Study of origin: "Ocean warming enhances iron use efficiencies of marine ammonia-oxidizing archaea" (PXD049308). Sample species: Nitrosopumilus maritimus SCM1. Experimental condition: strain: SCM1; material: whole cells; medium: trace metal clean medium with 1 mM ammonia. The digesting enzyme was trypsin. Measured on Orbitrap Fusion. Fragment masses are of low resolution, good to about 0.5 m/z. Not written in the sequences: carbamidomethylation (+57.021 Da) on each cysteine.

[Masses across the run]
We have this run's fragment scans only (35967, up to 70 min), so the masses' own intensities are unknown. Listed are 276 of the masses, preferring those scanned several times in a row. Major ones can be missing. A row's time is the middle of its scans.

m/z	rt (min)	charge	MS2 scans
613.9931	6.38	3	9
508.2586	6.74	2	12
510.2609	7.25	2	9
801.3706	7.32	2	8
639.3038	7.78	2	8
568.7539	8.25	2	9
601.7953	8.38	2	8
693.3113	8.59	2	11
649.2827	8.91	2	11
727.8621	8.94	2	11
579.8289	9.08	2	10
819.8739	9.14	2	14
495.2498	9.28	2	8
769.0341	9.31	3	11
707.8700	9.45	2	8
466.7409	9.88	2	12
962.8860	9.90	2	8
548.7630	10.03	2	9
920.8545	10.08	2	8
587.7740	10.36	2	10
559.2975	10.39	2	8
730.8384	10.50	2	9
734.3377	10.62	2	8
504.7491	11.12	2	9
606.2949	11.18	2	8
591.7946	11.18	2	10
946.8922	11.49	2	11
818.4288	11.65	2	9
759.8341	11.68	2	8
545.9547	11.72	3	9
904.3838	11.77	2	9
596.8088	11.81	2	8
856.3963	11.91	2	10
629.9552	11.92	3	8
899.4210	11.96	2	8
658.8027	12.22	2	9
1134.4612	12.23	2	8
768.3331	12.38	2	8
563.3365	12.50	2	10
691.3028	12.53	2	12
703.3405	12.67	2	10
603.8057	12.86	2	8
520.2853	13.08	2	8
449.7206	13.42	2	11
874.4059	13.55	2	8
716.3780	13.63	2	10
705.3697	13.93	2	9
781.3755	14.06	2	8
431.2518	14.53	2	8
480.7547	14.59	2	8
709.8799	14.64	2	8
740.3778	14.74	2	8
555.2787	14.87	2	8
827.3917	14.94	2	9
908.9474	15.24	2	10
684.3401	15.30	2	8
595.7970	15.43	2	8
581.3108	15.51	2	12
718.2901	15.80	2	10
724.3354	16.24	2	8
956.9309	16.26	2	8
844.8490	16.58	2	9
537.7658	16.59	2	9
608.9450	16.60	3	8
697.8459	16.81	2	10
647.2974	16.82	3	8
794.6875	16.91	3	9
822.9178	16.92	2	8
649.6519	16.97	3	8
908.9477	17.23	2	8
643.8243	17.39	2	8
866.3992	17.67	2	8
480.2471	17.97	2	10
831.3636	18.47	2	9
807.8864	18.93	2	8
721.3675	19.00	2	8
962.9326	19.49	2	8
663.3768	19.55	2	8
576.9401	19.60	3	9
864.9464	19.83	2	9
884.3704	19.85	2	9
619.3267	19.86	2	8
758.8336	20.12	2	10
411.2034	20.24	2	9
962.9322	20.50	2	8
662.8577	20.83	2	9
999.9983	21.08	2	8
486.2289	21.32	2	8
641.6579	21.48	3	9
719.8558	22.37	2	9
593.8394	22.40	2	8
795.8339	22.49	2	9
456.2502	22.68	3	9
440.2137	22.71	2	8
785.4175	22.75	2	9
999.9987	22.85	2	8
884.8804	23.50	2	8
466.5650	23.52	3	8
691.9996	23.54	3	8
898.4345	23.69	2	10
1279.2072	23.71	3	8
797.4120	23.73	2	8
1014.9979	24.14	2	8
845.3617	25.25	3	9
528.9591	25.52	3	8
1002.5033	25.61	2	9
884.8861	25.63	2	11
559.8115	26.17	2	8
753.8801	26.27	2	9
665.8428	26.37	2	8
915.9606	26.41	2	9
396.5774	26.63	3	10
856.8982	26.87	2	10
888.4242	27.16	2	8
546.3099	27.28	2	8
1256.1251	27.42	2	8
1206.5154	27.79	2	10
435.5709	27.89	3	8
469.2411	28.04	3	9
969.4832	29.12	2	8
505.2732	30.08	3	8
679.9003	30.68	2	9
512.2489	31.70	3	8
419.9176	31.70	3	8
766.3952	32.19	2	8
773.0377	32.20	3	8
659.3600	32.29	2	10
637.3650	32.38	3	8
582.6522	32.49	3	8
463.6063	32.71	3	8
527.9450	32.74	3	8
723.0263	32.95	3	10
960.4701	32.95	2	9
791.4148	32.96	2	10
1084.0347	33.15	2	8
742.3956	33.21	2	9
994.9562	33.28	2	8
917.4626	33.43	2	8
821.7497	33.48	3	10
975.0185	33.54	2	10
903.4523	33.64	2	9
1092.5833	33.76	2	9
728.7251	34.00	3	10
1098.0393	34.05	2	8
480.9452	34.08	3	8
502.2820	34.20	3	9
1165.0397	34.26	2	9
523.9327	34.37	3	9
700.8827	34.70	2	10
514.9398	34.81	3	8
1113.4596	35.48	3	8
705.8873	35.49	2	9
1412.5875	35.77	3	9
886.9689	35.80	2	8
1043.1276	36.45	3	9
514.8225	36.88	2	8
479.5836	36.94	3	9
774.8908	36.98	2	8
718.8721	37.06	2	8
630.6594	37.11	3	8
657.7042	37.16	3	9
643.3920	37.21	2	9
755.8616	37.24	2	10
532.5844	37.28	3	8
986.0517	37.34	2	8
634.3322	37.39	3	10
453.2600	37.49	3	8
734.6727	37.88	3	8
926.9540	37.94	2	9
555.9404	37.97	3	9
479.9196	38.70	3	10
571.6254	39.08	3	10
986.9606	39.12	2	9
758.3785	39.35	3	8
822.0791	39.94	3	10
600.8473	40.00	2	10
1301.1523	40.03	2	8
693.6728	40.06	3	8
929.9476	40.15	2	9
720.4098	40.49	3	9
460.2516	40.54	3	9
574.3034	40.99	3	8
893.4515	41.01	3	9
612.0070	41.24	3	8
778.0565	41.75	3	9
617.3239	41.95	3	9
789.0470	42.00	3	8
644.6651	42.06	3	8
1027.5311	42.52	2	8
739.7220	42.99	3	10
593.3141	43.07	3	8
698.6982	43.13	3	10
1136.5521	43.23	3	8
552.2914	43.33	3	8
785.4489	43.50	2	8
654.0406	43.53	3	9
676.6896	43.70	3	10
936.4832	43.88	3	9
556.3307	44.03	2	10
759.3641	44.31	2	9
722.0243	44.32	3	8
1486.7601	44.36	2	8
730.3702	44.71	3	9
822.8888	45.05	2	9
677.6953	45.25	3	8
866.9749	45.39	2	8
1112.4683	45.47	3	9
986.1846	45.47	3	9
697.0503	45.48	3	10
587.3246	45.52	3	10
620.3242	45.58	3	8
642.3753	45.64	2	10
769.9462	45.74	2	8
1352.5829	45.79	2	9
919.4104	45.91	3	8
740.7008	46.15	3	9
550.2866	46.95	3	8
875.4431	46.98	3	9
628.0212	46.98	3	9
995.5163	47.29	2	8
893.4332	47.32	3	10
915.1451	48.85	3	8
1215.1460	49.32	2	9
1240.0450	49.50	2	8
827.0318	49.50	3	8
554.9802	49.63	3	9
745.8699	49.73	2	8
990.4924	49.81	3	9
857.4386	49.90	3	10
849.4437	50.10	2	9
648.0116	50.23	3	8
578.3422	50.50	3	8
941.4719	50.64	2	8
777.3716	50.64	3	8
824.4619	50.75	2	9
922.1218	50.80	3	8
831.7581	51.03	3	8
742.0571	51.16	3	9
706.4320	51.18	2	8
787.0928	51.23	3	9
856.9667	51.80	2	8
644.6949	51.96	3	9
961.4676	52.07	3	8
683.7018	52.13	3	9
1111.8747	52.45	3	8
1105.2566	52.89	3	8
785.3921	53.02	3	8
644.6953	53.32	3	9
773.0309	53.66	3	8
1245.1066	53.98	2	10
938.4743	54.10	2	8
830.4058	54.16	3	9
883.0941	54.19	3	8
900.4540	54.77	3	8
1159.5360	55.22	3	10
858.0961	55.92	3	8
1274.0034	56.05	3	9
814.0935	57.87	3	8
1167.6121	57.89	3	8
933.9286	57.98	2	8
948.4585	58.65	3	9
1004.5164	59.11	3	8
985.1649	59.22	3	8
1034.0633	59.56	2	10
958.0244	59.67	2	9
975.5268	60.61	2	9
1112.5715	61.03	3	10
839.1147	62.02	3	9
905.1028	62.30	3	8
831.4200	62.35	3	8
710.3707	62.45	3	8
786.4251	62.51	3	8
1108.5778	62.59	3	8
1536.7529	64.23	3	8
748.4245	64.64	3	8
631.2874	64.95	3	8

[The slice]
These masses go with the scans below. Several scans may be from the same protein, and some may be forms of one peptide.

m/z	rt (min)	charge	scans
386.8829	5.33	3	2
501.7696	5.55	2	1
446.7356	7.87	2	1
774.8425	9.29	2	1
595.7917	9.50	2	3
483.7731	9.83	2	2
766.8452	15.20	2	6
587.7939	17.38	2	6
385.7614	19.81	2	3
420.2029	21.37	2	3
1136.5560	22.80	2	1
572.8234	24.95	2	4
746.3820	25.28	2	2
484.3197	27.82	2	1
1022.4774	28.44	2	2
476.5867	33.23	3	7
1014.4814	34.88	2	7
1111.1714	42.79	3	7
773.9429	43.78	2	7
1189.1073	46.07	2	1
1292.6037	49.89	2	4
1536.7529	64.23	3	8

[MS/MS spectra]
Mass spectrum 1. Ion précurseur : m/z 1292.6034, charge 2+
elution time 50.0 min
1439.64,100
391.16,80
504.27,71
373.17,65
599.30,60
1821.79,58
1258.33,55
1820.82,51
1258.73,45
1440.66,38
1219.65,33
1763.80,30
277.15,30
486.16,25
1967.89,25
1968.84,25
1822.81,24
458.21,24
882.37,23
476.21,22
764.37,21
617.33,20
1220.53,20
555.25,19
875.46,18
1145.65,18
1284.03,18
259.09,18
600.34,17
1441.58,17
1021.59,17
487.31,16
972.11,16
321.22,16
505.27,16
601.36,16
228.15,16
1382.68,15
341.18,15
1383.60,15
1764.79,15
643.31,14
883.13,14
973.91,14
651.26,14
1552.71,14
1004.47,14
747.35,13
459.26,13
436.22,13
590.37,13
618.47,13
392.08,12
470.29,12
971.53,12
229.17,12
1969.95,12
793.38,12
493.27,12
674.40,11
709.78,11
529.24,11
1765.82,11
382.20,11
Marked peaks: 259.09 b2-H2O, 277.15 b2, 321.22 y3, 373.17 b3-H2O, 391.16 b3, 392.08 b3 isotope, 436.22 y4, 476.21 a4, 486.16 b4-H2O, 504.27 b4, 505.27 b4 isotope, 599.30 y5, 617.33 b5, 747.35 b6-NH3, 764.37 b6, 793.38 a7, 875.46 y7, 882.37 y16++, 1004.47 y8, 1145.65 b10, 1219.65 y11, 1220.53 y11 isotope, 1382.68 y12, 1383.60 y12 isotope, 1439.64 y13, 1440.66 y13 isotope, 1552.71 y14, 1763.80 y16, 1764.79 y16 isotope, 1820.82 y17, 1821.79 y17 isotope, 1967.89 y18, 1968.84 y18 isotope
Best candidate: EFNILFGPNIGYGGTEFEYDSSK
How sure: very strong

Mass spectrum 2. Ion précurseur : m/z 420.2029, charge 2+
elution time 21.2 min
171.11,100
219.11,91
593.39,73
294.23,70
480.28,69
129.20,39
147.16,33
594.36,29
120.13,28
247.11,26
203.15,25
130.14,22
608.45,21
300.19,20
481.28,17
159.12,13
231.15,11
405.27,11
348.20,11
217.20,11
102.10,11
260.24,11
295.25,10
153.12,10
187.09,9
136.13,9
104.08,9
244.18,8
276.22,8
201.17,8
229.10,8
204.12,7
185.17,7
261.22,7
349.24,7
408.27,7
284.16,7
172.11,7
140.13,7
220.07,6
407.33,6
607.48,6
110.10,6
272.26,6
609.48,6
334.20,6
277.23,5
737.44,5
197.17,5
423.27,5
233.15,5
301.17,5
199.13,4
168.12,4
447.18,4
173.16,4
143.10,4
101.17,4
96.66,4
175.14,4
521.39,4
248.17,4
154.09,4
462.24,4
Marked peaks: 104.08 immonium M, 120.13 immonium F, 129.20 y1-H2O, 147.16 y1, 219.11 a2, 229.10 b2-H2O, 247.11 b2, 276.22 y2-H2O, 294.23 y2, 405.27 y3-H2O, 423.27 y3, 462.24 y4-H2O, 480.28 y4, 481.28 y4 isotope, 593.39 y5, 594.36 y5 isotope
Best candidate: DMIGEFK
How sure: very strong

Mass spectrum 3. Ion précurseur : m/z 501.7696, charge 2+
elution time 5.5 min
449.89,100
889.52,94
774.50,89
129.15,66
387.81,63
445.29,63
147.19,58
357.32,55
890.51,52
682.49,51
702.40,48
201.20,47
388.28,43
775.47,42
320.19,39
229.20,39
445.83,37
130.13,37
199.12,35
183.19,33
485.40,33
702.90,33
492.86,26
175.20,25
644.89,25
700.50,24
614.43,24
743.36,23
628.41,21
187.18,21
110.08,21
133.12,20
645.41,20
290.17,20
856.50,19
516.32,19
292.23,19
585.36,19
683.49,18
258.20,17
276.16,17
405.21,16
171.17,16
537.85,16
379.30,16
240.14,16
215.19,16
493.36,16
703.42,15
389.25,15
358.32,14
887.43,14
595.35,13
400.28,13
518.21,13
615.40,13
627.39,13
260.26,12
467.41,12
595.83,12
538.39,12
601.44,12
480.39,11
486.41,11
Marked peaks: 129.15 y1-H2O, 147.19 y1, 201.20 a2, 229.20 b2, 260.26 y2, 357.32 y3, 358.32 y3 isotope, 387.81 y6++, 389.25 b3, 445.29 y7++, 485.40 y4, 486.41 y4 isotope, 492.86 parent-H2O++, 518.21 b4, 614.43 y5, 615.40 y5 isotope, 628.41 b5-H2O, 743.36 b6, 774.50 y6, 775.47 y6 isotope, 856.50 b7, 889.52 y7, 890.51 y7 isotope
Best candidate: LDCEKPLK
How sure: very strong

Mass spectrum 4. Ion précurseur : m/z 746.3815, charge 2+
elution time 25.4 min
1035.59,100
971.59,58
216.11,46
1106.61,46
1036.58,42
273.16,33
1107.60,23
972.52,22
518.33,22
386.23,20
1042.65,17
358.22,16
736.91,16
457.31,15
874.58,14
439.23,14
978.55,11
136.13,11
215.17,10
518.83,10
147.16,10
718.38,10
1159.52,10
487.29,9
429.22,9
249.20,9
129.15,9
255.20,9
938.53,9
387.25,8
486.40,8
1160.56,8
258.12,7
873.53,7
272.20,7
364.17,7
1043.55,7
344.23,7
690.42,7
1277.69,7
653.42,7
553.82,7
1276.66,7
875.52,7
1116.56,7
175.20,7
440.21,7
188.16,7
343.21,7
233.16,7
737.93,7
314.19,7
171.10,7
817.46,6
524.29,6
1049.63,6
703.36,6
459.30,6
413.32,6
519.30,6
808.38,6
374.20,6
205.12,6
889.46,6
Marked peaks: 129.15 y1-H2O, 147.16 y1, 188.16 a2, 216.11 b2, 255.20 b3-H2O, 273.16 b3, 358.22 a4, 386.23 b4, 429.22 a5, 439.23 b5-H2O, 457.31 b5, 518.33 y9++, 524.29 y4, 553.82 y10++, 690.42 b8-H2O, 938.53 y8, 1035.59 y9, 1036.58 y9 isotope, 1106.61 y10, 1107.60 y10 isotope, 1276.66 y12
Best candidate: NTGIAPGPM[Oxidation]LTEFK
How sure: very strong

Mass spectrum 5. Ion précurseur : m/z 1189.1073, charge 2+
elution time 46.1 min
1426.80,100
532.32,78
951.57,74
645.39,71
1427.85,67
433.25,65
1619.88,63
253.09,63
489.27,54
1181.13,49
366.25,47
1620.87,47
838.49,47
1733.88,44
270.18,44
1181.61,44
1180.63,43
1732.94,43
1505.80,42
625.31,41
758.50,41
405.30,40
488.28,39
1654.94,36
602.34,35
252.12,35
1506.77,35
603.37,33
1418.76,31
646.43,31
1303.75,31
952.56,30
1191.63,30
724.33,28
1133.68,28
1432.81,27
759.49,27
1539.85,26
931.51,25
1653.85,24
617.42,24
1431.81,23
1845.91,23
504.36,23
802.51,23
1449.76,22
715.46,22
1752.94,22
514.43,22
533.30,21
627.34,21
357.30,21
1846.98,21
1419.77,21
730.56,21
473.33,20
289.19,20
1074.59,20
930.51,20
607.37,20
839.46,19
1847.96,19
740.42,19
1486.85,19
Marked peaks: 252.12 b3-H2O, 270.18 b3, 357.30 y3-H2O, 405.30 a4, 433.25 b4, 489.27 y4, 504.36 a5, 514.43 b5-H2O, 532.32 b5, 533.30 b5 isotope, 602.34 y5, 617.42 a6, 627.34 b6-H2O, 645.39 b6, 646.43 b6 isotope, 715.46 y6, 730.56 a7, 740.42 b7-H2O, 758.50 b7, 802.51 y7, 931.51 y8, 1074.59 b10, 1133.68 y10, 1303.75 y12, 1418.76 y13, 1419.77 y13 isotope, 1505.80 y14, 1506.77 y14 isotope, 1619.88 y15, 1620.87 y15 isotope, 1732.94 y16, 1733.88 y16 isotope, 1845.91 y17, 1846.98 y17 isotope
Best candidate: PTAYVLLNSDLGSDESIINEVK
How sure: strong

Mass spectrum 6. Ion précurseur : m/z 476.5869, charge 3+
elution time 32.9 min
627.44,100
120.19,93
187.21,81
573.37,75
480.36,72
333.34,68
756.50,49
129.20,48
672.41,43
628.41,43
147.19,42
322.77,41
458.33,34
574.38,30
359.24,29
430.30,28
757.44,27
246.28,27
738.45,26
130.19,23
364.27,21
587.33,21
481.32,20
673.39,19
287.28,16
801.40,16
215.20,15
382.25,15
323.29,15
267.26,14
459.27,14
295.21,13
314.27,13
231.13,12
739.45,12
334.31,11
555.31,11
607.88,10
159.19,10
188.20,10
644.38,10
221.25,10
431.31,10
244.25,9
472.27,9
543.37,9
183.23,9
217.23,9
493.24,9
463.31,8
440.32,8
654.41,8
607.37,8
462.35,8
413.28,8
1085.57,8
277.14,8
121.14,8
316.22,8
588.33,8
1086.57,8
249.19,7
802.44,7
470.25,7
Marked peaks: 120.19 immonium F, 129.20 y1-H2O, 147.19 y1, 187.21 a2, 215.20 b2, 246.28 y2, 287.28 b5++, 314.27 y5++, 316.22 y3-NH3, 333.34 y3, 430.30 a4, 440.32 b4-H2O, 458.33 b4, 459.27 b4 isotope, 462.35 y4-H2O, 463.31 y4-NH3, 480.36 y4, 481.32 y4 isotope, 543.37 y9++, 555.31 b5-H2O, 573.37 b5, 574.38 b5 isotope, 607.37 y10++, 627.44 y5, 628.41 y5 isotope, 654.41 b6-H2O, 672.41 b6, 673.39 b6 isotope, 738.45 y6-H2O, 739.45 y6-H2O isotope, 756.50 y6, 757.44 y6 isotope, 801.40 b7, 802.44 b7 isotope, 1085.57 y9
Best candidate: TLKDDVEFFSVK
How sure: very strong

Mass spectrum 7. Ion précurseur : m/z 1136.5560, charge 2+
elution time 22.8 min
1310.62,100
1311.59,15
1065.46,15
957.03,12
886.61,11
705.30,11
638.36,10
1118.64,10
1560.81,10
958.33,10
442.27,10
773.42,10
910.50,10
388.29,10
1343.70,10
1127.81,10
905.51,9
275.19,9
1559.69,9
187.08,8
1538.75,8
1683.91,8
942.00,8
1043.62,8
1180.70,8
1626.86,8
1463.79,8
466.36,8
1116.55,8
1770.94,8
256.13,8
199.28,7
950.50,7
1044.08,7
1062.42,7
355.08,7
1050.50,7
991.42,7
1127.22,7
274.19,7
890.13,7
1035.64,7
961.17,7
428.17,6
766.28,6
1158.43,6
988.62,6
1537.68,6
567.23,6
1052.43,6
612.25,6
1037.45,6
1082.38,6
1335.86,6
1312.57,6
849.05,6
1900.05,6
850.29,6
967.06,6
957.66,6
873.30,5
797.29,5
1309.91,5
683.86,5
Marked peaks: 187.08 b2, 256.13 b3-H2O, 274.19 b3, 275.19 y2, 388.29 y3, 886.61 y7, 950.50 y16++, 1043.62 y18++, 1116.55 y9, 1127.81 parent-H2O++, 1463.79 y12, 1626.86 y13, 1683.91 y14, 1770.94 y15, 1900.05 y16
Best candidate: SVSVESGYMTDETKEQILQK
How sure: very strong

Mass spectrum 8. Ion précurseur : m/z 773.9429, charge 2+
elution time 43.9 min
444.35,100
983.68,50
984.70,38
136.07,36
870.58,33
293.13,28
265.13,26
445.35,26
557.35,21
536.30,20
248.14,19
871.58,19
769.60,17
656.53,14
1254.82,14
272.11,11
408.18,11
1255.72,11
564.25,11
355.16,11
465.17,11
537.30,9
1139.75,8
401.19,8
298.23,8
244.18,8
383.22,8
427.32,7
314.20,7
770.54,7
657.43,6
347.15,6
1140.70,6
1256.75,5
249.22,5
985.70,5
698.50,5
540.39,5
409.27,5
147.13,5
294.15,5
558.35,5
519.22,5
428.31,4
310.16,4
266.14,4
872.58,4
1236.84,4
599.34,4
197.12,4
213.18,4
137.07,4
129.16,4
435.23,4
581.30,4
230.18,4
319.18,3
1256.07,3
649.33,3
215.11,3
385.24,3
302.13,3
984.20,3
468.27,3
Marked peaks: 129.16 y1-H2O, 147.13 y1, 230.18 y2-H2O, 248.14 y2, 265.13 a2, 293.13 b2, 347.15 y3, 385.24 y7++, 408.18 b3, 427.32 y4-NH3, 444.35 y4, 445.35 y4 isotope, 465.17 b4, 536.30 a5, 540.39 y5-NH3, 557.35 y5, 558.35 y5 isotope, 564.25 b5, 649.33 a6, 656.53 y6, 657.43 y6 isotope, 769.60 y7, 770.54 y7 isotope, 870.58 y8, 871.58 y8 isotope, 983.68 y9, 1139.75 y11, 1140.70 y11 isotope, 1236.84 y12-H2O, 1254.82 y12, 1255.72 y12 isotope
Best candidate: YEDGVLTLVIPVTK
How sure: very strong

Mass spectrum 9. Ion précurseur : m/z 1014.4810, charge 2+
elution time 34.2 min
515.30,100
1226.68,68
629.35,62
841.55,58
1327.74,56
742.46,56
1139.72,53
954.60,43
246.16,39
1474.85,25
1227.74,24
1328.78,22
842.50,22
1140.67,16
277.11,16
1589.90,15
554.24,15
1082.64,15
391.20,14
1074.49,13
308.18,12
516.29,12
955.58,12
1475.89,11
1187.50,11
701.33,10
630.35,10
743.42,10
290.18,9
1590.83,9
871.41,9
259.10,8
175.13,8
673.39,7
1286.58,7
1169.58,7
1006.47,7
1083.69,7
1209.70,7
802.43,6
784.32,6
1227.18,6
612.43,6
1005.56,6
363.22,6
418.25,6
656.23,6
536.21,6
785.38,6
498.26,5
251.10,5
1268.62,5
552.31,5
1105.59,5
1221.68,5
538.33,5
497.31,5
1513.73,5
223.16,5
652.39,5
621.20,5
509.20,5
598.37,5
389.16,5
Marked peaks: 175.13 y1, 223.16 a2, 246.16 y2, 251.10 b2, 290.18 b3-H2O, 308.18 b3, 418.25 y4, 497.31 y5-H2O, 498.26 y5-NH3, 515.30 y5, 516.29 y5 isotope, 536.21 b5-H2O, 554.24 b5, 612.43 y6-NH3, 629.35 y6, 630.35 y6 isotope, 673.39 a6, 701.33 b6, 742.46 y7, 743.42 y7 isotope, 784.32 b7-H2O, 802.43 b7, 841.55 y8, 842.50 y8 isotope, 871.41 b8-H2O, 954.60 y9, 955.58 y9 isotope, 1005.56 parent-H2O++, 1074.49 b10, 1082.64 y10, 1083.69 y10 isotope, 1139.72 y11, 1140.67 y11 isotope, 1169.58 b11-H2O, 1187.50 b11, 1209.70 y12-NH3, 1226.68 y12, 1268.62 b12-H2O, 1286.58 b12, 1327.74 y13, 1328.78 y13 isotope, 1474.85 y14, 1475.89 y14 isotope, 1513.73 b14, 1589.90 y15, 1590.83 y15 isotope
Best candidate: YSGMDFTSGQIVLNPGDAR
How sure: very strong

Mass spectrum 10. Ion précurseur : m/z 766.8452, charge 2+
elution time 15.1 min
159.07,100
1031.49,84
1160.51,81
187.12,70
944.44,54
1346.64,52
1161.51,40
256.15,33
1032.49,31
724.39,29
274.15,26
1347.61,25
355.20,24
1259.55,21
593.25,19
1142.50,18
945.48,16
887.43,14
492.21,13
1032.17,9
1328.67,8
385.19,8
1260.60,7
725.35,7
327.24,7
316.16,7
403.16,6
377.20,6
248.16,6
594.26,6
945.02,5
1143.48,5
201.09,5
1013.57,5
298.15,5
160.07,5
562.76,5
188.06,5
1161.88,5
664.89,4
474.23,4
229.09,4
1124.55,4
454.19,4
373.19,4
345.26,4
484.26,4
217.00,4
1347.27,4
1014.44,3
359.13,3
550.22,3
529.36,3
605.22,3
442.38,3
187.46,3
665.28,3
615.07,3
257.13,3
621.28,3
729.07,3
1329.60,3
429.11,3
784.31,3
Relative to scan 7, the neutral mass is about 739.42 Da lighter. The peaks in common include scan 7's b2 and b3. Moved by the same mass: that scan's y9 to 377.20 (y3 here), y12 to 724.39 (y6 here), y13 to 887.43 (y7 here), y14 to 944.44 (y8 here), y15 to 1031.49 (y9 here).
Marked peaks: 159.07 a2, 187.12 b2, 248.16 y2, 256.15 b3-H2O, 274.15 b3, 345.26 a4, 355.20 b4-H2O, 359.13 y3-H2O, 373.19 b4, 377.20 y3, 484.26 b5-H2O, 492.21 y4, 593.25 y5, 594.26 y5 isotope, 724.39 y6, 725.35 y6 isotope, 887.43 y7, 944.44 y8, 1031.49 y9, 1142.50 y10-H2O, 1160.51 y10, 1161.51 y10 isotope, 1259.55 y11, 1260.60 y11 isotope, 1328.67 y12-H2O, 1346.64 y12
Best candidate: SVSVESGYMTDETK
How sure: very strong

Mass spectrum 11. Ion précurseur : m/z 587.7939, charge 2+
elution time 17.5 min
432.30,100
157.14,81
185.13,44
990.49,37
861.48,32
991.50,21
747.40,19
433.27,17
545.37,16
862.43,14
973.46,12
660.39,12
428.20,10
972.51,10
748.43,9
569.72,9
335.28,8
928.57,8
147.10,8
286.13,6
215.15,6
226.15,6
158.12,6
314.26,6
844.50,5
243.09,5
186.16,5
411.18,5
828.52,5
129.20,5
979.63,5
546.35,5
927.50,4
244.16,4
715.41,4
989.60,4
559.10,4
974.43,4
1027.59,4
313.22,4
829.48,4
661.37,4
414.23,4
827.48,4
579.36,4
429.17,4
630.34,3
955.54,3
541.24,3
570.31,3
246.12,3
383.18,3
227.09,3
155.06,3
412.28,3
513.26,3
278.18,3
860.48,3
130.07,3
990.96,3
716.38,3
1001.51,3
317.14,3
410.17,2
Marked peaks: 129.20 y1-H2O, 147.10 y1, 157.14 a2, 185.13 b2, 278.18 y2, 286.13 a3, 314.26 b3, 317.14 y3-H2O, 335.28 y3, 410.17 b4-H2O, 411.18 b4-NH3, 414.23 y4-H2O, 428.20 b4, 429.17 b4 isotope, 432.30 y4, 433.27 y4 isotope, 545.37 y5, 546.35 y5 isotope, 630.34 b6, 660.39 y6, 661.37 y6 isotope, 715.41 a7, 747.40 y7, 748.43 y7 isotope, 844.50 y8-NH3, 861.48 y8, 862.43 y8 isotope, 972.51 y9-H2O, 973.46 y9-NH3, 974.43 y9-NH3 isotope, 990.49 y9
Best candidate: ALENSDIPGMK
How sure: very strong

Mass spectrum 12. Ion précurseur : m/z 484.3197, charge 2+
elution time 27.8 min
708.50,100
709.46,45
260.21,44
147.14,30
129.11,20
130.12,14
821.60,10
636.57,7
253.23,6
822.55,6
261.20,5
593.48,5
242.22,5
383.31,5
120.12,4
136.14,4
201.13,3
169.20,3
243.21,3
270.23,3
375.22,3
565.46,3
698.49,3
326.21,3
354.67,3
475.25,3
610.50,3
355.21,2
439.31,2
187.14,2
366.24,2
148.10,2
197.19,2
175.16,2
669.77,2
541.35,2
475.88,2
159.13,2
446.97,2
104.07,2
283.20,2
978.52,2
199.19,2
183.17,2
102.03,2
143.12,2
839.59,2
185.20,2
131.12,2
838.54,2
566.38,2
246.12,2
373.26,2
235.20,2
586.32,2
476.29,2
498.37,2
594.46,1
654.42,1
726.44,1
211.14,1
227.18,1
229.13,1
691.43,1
Marked peaks: 129.11 y1-H2O, 147.14 y1, 253.23 b2-NH3, 260.21 y2, 270.23 b2, 366.24 b3-NH3, 375.22 y3, 383.31 b3, 565.46 a5, 593.48 b5, 594.46 b5 isotope, 698.49 y6, 708.50 b6, 709.46 b6 isotope, 821.60 b7, 822.55 b7 isotope
Best candidate: IRLPIDIK
How sure: very strong

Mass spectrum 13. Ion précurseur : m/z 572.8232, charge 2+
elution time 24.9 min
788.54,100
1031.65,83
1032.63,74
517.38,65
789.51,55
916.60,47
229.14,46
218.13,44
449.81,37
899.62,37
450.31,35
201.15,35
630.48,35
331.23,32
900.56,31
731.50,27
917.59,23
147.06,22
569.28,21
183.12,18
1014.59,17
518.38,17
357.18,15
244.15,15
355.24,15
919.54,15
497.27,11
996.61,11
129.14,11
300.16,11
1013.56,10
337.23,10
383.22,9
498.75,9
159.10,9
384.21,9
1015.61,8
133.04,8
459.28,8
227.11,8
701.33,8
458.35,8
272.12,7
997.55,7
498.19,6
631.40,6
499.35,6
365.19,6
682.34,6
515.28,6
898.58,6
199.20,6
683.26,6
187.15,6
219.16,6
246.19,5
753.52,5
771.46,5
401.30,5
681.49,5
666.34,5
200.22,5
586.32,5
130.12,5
Marked peaks: 129.14 y1-H2O, 147.06 y1, 159.10 immonium W, 201.15 a2, 218.13 y2, 229.14 b2, 331.23 y3, 357.18 b3, 497.27 b5-H2O, 515.28 b5, 517.38 y4, 518.38 y4 isotope, 630.48 y5, 631.40 y5 isotope, 731.50 y6, 771.46 y7-NH3, 788.54 y7, 789.51 y7 isotope, 898.58 y8-H2O, 916.60 y8, 917.59 y8 isotope, 1013.56 y9-H2O, 1014.59 y9-NH3, 1015.61 y9-NH3 isotope, 1031.65 y9
Best candidate: IDQGTIWIAK
How sure: very strong

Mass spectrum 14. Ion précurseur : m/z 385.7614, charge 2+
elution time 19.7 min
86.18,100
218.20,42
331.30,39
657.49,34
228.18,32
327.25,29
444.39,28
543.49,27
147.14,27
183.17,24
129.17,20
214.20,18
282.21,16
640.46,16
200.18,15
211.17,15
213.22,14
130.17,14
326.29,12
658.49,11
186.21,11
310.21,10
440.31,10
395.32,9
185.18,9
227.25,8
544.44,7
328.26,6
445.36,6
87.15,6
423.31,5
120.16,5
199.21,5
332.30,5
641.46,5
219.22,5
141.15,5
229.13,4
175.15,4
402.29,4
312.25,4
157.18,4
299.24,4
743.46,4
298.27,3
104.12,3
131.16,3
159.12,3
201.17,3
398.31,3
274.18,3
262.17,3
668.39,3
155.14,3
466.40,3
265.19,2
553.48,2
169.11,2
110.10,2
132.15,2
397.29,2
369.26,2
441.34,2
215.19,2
Marked peaks: 129.17 y1-H2O, 147.14 y1, 200.18 a2 or y2-H2O, 211.17 b2-NH3, 218.20 y2, 228.18 b2, 299.24 a3, 310.21 b3-NH3, 327.25 b3, 331.30 y3, 423.31 b4-NH3, 440.31 b4, 441.34 b4 isotope, 444.39 y4, 445.36 y4 isotope, 543.49 y5, 544.44 y5 isotope, 553.48 b5, 640.46 y6-NH3, 641.46 y6-NH3 isotope, 657.49 y6, 658.49 y6 isotope
Best candidate: LNVLLAK
How sure: very strong

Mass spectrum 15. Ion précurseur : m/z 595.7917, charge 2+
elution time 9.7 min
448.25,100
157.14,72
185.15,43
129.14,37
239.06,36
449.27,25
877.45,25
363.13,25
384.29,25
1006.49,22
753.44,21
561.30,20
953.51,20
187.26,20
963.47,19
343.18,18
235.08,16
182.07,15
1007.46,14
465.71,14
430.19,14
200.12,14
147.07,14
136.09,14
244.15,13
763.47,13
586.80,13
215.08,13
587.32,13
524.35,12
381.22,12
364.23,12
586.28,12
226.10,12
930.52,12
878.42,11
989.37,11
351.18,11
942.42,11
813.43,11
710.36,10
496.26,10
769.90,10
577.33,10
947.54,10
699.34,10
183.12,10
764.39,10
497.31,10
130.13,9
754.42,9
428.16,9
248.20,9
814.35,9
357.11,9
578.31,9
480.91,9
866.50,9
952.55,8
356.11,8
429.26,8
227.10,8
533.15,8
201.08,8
Relative to scan 11, this peptide measures about 16.00 Da heavier. The peaks in common include that scan's b2, b4 and y1. Moved by the same mass: scan 11's y3 to 351.18, y4 to 448.25, y5 to 561.30, y7 to 763.47, y8 to 877.45.
Marked peaks: 129.14 y1-H2O, 147.07 y1, 157.14 a2, 185.15 b2, 351.18 y3, 428.16 b4, 448.25 y4, 449.27 y4 isotope, 561.30 y5, 586.80 parent-H2O++, 763.47 y7, 877.45 y8, 878.42 y8 isotope, 1006.49 y9, 1007.46 y9 isotope
Best candidate: ALENSDIPGM[Oxidation]K
How sure: very strong

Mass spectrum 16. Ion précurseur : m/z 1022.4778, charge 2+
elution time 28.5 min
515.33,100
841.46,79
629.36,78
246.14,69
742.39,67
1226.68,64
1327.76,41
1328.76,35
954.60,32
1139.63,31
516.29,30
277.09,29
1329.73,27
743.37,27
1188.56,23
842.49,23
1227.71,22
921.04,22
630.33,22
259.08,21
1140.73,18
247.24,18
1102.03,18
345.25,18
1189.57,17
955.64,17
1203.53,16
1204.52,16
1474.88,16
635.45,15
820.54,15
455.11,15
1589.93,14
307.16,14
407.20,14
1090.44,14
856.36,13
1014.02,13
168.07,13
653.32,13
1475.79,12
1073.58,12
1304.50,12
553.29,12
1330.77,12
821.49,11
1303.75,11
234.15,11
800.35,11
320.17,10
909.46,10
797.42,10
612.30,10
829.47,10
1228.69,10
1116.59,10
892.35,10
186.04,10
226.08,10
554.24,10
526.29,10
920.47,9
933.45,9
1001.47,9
Against scan 9, this peptide measures about 15.99 Da heavier. Shared peaks include that scan's y7, y8, y9, y11, y12, y13, y14 and y15. Moved by the same mass: scan 9's b10 to 1090.44, b11 to 1203.53.
Marked peaks: 234.15 b2-NH3, 246.14 y2, 455.11 b4, 515.33 y5, 516.29 y5 isotope, 612.30 y6-NH3, 629.36 y6, 630.33 y6 isotope, 742.39 y7, 743.37 y7 isotope, 800.35 b7-H2O, 841.46 y8, 842.49 y8 isotope, 954.60 y9, 955.64 y9 isotope, 1090.44 b10, 1139.63 y11, 1140.73 y11 isotope, 1203.53 b11, 1226.68 y12, 1227.71 y12 isotope, 1327.76 y13, 1328.76 y13 isotope, 1474.88 y14, 1475.79 y14 isotope, 1589.93 y15
Best candidate: YSGM[Oxidation]DFTSGQIVLNPGDAR
How sure: very strong

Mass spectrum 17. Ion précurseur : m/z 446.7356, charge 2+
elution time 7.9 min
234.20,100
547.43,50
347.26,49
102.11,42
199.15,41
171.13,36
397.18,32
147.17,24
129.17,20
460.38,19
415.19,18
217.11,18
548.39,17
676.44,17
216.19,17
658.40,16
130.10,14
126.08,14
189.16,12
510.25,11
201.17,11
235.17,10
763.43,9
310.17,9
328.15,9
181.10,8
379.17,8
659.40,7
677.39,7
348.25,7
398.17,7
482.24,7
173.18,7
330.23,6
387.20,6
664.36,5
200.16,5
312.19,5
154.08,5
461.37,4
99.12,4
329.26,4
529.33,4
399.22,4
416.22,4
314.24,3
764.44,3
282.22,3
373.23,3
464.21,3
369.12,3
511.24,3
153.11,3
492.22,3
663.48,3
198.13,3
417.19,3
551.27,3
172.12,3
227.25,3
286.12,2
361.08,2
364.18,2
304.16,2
Marked peaks: 102.11 a1, 129.17 y1-H2O, 147.17 y1, 189.16 a2, 199.15 b2-H2O, 216.19 y2-H2O, 217.11 b2, 234.20 y2, 328.15 b3-H2O, 347.26 y3, 415.19 b4-H2O, 416.22 b4-H2O isotope, 460.38 y4, 461.37 y4 isotope, 547.43 y5, 548.39 y5 isotope, 658.40 y6-H2O, 676.44 y6, 677.39 y6 isotope, 763.43 y7, 764.44 y7 isotope
Best candidate: ESESLISK
How sure: very strong

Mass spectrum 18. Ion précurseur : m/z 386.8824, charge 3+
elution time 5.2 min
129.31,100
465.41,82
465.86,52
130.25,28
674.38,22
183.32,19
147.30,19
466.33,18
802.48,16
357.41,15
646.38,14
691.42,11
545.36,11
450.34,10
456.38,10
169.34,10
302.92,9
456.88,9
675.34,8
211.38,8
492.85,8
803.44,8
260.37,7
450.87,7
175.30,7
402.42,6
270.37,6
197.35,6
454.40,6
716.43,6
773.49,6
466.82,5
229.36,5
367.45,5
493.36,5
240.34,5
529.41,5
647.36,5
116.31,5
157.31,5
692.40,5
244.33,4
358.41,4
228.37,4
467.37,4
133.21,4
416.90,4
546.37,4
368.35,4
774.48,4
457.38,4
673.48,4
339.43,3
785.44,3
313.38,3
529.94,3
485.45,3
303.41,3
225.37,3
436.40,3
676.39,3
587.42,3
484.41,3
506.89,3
Compared with scan 3, the neutral mass is about 156.10 Da heavier. The peaks in common include that scan's y1, y2, y3 and y4. Shifted by that mass: scan 3's b3 to 545.36 (b4 here), b4 to 674.38 (b5 here).
Marked peaks: 129.31 a1 or y1-H2O, 147.30 y1, 260.37 y2, 270.37 b2, 357.41 y3, 358.41 y3 isotope, 450.34 b7++, 485.45 y4, 506.89 b8++, 545.36 b4, 546.37 b4 isotope, 674.38 b5, 675.34 b5 isotope, 802.48 b6, 803.44 b6 isotope
Best candidate: RLDCEKPLK
How sure: very strong

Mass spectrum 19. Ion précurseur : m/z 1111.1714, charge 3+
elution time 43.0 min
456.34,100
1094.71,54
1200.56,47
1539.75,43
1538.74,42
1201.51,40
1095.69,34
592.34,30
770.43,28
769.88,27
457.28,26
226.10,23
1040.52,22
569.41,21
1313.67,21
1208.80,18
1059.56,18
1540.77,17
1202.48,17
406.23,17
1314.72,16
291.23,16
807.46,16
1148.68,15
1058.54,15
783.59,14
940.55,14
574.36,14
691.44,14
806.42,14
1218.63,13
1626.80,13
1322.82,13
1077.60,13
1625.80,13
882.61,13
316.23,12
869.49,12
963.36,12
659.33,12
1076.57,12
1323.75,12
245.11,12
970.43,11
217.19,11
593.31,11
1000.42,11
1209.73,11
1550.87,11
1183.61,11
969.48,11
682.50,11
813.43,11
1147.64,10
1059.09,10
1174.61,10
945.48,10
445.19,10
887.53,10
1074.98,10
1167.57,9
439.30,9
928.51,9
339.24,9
Marked peaks: 217.19 a2 or y2-NH3, 245.11 b2, 291.23 y3, 316.23 b3, 406.23 y4, 445.19 b4, 574.36 y5-H2O or b11++, 592.34 y5, 593.31 y5 isotope, 691.44 y6, 769.88 y13++, 806.42 y7, 813.43 y14++, 945.48 b9-H2O, 963.36 b9, 969.48 y8, 1040.52 y9, 1058.54 b10-H2O, 1059.56 b10-NH3, 1076.57 b10, 1147.64 b11, 1200.56 y10, 1201.51 y10 isotope, 1218.63 b12, 1313.67 y11, 1538.74 y13, 1539.75 y13 isotope, 1625.80 y14, 1626.80 y14 isotope
Best candidate: MLAENTSSEIAALNCTSPQICAYDVWDGSK
How sure: very strong

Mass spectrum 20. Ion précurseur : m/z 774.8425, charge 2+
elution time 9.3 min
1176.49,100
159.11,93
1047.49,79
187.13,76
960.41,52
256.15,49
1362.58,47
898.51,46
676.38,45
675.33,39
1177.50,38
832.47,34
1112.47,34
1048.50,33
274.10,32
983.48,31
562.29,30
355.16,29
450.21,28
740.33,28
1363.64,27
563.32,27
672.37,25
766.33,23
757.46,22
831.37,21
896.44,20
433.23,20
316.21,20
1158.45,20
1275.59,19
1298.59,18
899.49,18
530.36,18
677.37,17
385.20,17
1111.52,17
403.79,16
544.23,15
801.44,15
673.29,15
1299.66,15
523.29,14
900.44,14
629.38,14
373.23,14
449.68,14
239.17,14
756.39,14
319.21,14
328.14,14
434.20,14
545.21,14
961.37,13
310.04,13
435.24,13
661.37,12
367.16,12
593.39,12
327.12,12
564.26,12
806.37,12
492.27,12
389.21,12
Relative to scan 10, the neutral mass is about 15.99 Da heavier. Shared peaks include scan 10's b2, b3, b4, y4 and y5. Moved by the same mass: scan 10's y6 to 740.33, y8 to 960.41, y9 to 1047.49, y10 to 1176.49, y11 to 1275.59.
Marked peaks: 159.11 a2, 187.13 b2, 256.15 b3-H2O, 274.10 b3, 355.16 b4-H2O, 373.23 b4, 492.27 y4, 593.39 y5, 740.33 y6, 960.41 y8, 961.37 y8 isotope, 1047.49 y9, 1048.50 y9 isotope, 1158.45 y10-H2O, 1176.49 y10, 1177.50 y10 isotope, 1275.59 y11, 1362.58 y12, 1363.64 y12 isotope
Best candidate: SVSVESGYM[Oxidation]TDETK
How sure: very strong

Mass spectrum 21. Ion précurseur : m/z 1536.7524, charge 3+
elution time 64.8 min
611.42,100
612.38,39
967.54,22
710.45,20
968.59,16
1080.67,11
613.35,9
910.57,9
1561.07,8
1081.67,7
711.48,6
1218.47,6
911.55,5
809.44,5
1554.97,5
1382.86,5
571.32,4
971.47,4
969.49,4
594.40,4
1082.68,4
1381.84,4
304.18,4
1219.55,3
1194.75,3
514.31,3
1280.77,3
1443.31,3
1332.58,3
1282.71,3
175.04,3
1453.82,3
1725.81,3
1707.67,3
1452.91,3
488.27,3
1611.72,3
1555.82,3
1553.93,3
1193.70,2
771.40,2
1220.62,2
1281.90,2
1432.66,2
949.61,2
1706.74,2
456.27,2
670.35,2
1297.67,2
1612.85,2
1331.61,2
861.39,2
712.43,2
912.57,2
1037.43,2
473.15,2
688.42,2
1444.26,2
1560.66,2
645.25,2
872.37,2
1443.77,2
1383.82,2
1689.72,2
Marked peaks: nothing assigned
Best candidate: no confident match

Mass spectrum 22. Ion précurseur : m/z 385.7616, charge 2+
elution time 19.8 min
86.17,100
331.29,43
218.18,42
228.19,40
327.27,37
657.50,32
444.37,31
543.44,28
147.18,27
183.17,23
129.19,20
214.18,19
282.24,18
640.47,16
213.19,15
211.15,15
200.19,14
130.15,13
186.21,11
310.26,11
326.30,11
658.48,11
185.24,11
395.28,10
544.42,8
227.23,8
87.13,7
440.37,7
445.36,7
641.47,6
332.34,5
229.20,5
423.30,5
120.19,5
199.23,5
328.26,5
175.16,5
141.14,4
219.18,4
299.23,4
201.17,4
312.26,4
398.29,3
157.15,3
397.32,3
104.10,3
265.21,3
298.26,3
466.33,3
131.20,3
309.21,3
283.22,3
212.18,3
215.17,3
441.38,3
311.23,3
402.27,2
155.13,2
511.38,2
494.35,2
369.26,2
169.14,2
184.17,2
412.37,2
The same precursor as scan 14 and at about the same time. Recurring here: scan 14's b3, b4, y1, y2, y3, y4, y5 and y6.
Marked peaks: 129.19 y1-H2O, 147.18 y1, 200.19 a2 or y2-H2O, 211.15 b2-NH3, 218.18 y2, 228.19 b2, 299.23 a3, 309.21 b3-H2O, 310.26 b3-NH3, 327.27 b3, 331.29 y3, 412.37 a4, 423.30 b4-NH3, 440.37 b4, 441.38 b4 isotope, 444.37 y4, 445.36 y4 isotope, 543.44 y5, 544.42 y5 isotope, 640.47 y6-NH3, 641.47 y6-NH3 isotope, 657.50 y6, 658.48 y6 isotope
Best candidate: LNVLLAK
How sure: very strong

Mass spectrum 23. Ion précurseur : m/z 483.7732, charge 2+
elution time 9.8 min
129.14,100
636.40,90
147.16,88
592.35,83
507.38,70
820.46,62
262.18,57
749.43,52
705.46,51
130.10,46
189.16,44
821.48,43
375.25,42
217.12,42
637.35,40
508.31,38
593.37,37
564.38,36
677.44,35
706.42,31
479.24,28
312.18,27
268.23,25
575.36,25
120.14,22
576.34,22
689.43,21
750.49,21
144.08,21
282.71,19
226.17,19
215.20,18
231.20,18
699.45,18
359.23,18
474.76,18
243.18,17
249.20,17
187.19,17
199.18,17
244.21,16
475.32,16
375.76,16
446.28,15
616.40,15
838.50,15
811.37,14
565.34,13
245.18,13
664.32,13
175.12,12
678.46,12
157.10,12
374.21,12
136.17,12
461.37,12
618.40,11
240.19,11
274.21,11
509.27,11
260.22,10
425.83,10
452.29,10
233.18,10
Marked peaks: 129.14 y1-H2O, 147.16 y1, 240.19 a2, 262.18 y2, 268.23 b2, 375.25 y3, 474.76 parent-H2O++, 479.24 b4, 575.36 b5-NH3, 592.35 b5, 593.37 b5 isotope, 699.45 y6, 705.46 b6, 706.42 b6 isotope, 820.46 b7, 838.50 y7-NH3
Best candidate: [Gln->pyro-Glu]-QRPNIIDK
How sure: very strong

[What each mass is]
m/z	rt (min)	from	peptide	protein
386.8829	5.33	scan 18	RLDCEKPLK	Peptidase (A9A3D7)
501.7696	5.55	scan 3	LDCEKPLK	Peptidase (A9A3D7)
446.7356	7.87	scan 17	ESESLISK	Heat shock protein Hsp20 (A9A2S7)
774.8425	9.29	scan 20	SVSVESGYM[Oxidation]TDETK	rpl10
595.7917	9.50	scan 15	ALENSDIPGM[Oxidation]K	rpl10
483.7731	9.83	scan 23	[Gln->pyro-Glu]-QRPNIIDK	Heat shock protein Hsp20 (A9A2S7)
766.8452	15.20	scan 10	SVSVESGYMTDETK	rpl10
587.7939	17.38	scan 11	ALENSDIPGMK	rpl10
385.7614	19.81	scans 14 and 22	LNVLLAK	rpl10
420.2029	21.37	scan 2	DMIGEFK	rpl10
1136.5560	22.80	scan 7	SVSVESGYMTDETKEQILQK	rpl10
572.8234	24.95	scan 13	IDQGTIWIAK	rpl10
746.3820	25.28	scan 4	NTGIAPGPM[Oxidation]LTEFK	rpl10
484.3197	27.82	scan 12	IRLPIDIK	Heat shock protein Hsp20 (A9A2S7)
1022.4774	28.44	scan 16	YSGM[Oxidation]DFTSGQIVLNPGDAR	Peptidase (A9A3D7)
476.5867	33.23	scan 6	TLKDDVEFFSVK	rpl10
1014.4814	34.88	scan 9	YSGMDFTSGQIVLNPGDAR	Peptidase (A9A3D7)
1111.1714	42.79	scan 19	MLAENTSSEIAALNCTSPQICAYDVWDGSK	Peptidase (A9A3D7)
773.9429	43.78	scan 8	YEDGVLTLVIPVTK	Heat shock protein Hsp20 (A9A2S7)
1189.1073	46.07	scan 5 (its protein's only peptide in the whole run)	PTAYVLLNSDLGSDESIINEVK	Transcriptional regulator, AsnC family (A9A3V8) (rests on one peptide)
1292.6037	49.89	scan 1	EFNILFGPNIGYGGTEFEYDSSK	Peptidase (A9A3D7)
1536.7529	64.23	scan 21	not assigned	-

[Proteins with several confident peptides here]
- Scans 1, 3, 9, 16, 18 and 19: 5 peptides of Peptidase (Nmar_0973, A9A3D7). These scans cover residues 149-157, 205-234 and 238-279 of its 299 residues.
- Scans 2, 4, 6, 7, 10, 11, 13, 14, 15, 20 and 22: 8 peptides of Large ribosomal subunit protein uL10 (rpl10, A9A578). These scans cover residues 48-59, 66-83, 98-104, 127-140, 148-157 and 251-270 of its 288 residues.
- Scans 8, 12, 17 and 23: 4 peptides of Heat shock protein Hsp20 (Nmar_1708, A9A2S7). These scans cover residues 70-85, 87-94 and 105-118 of its 126 residues.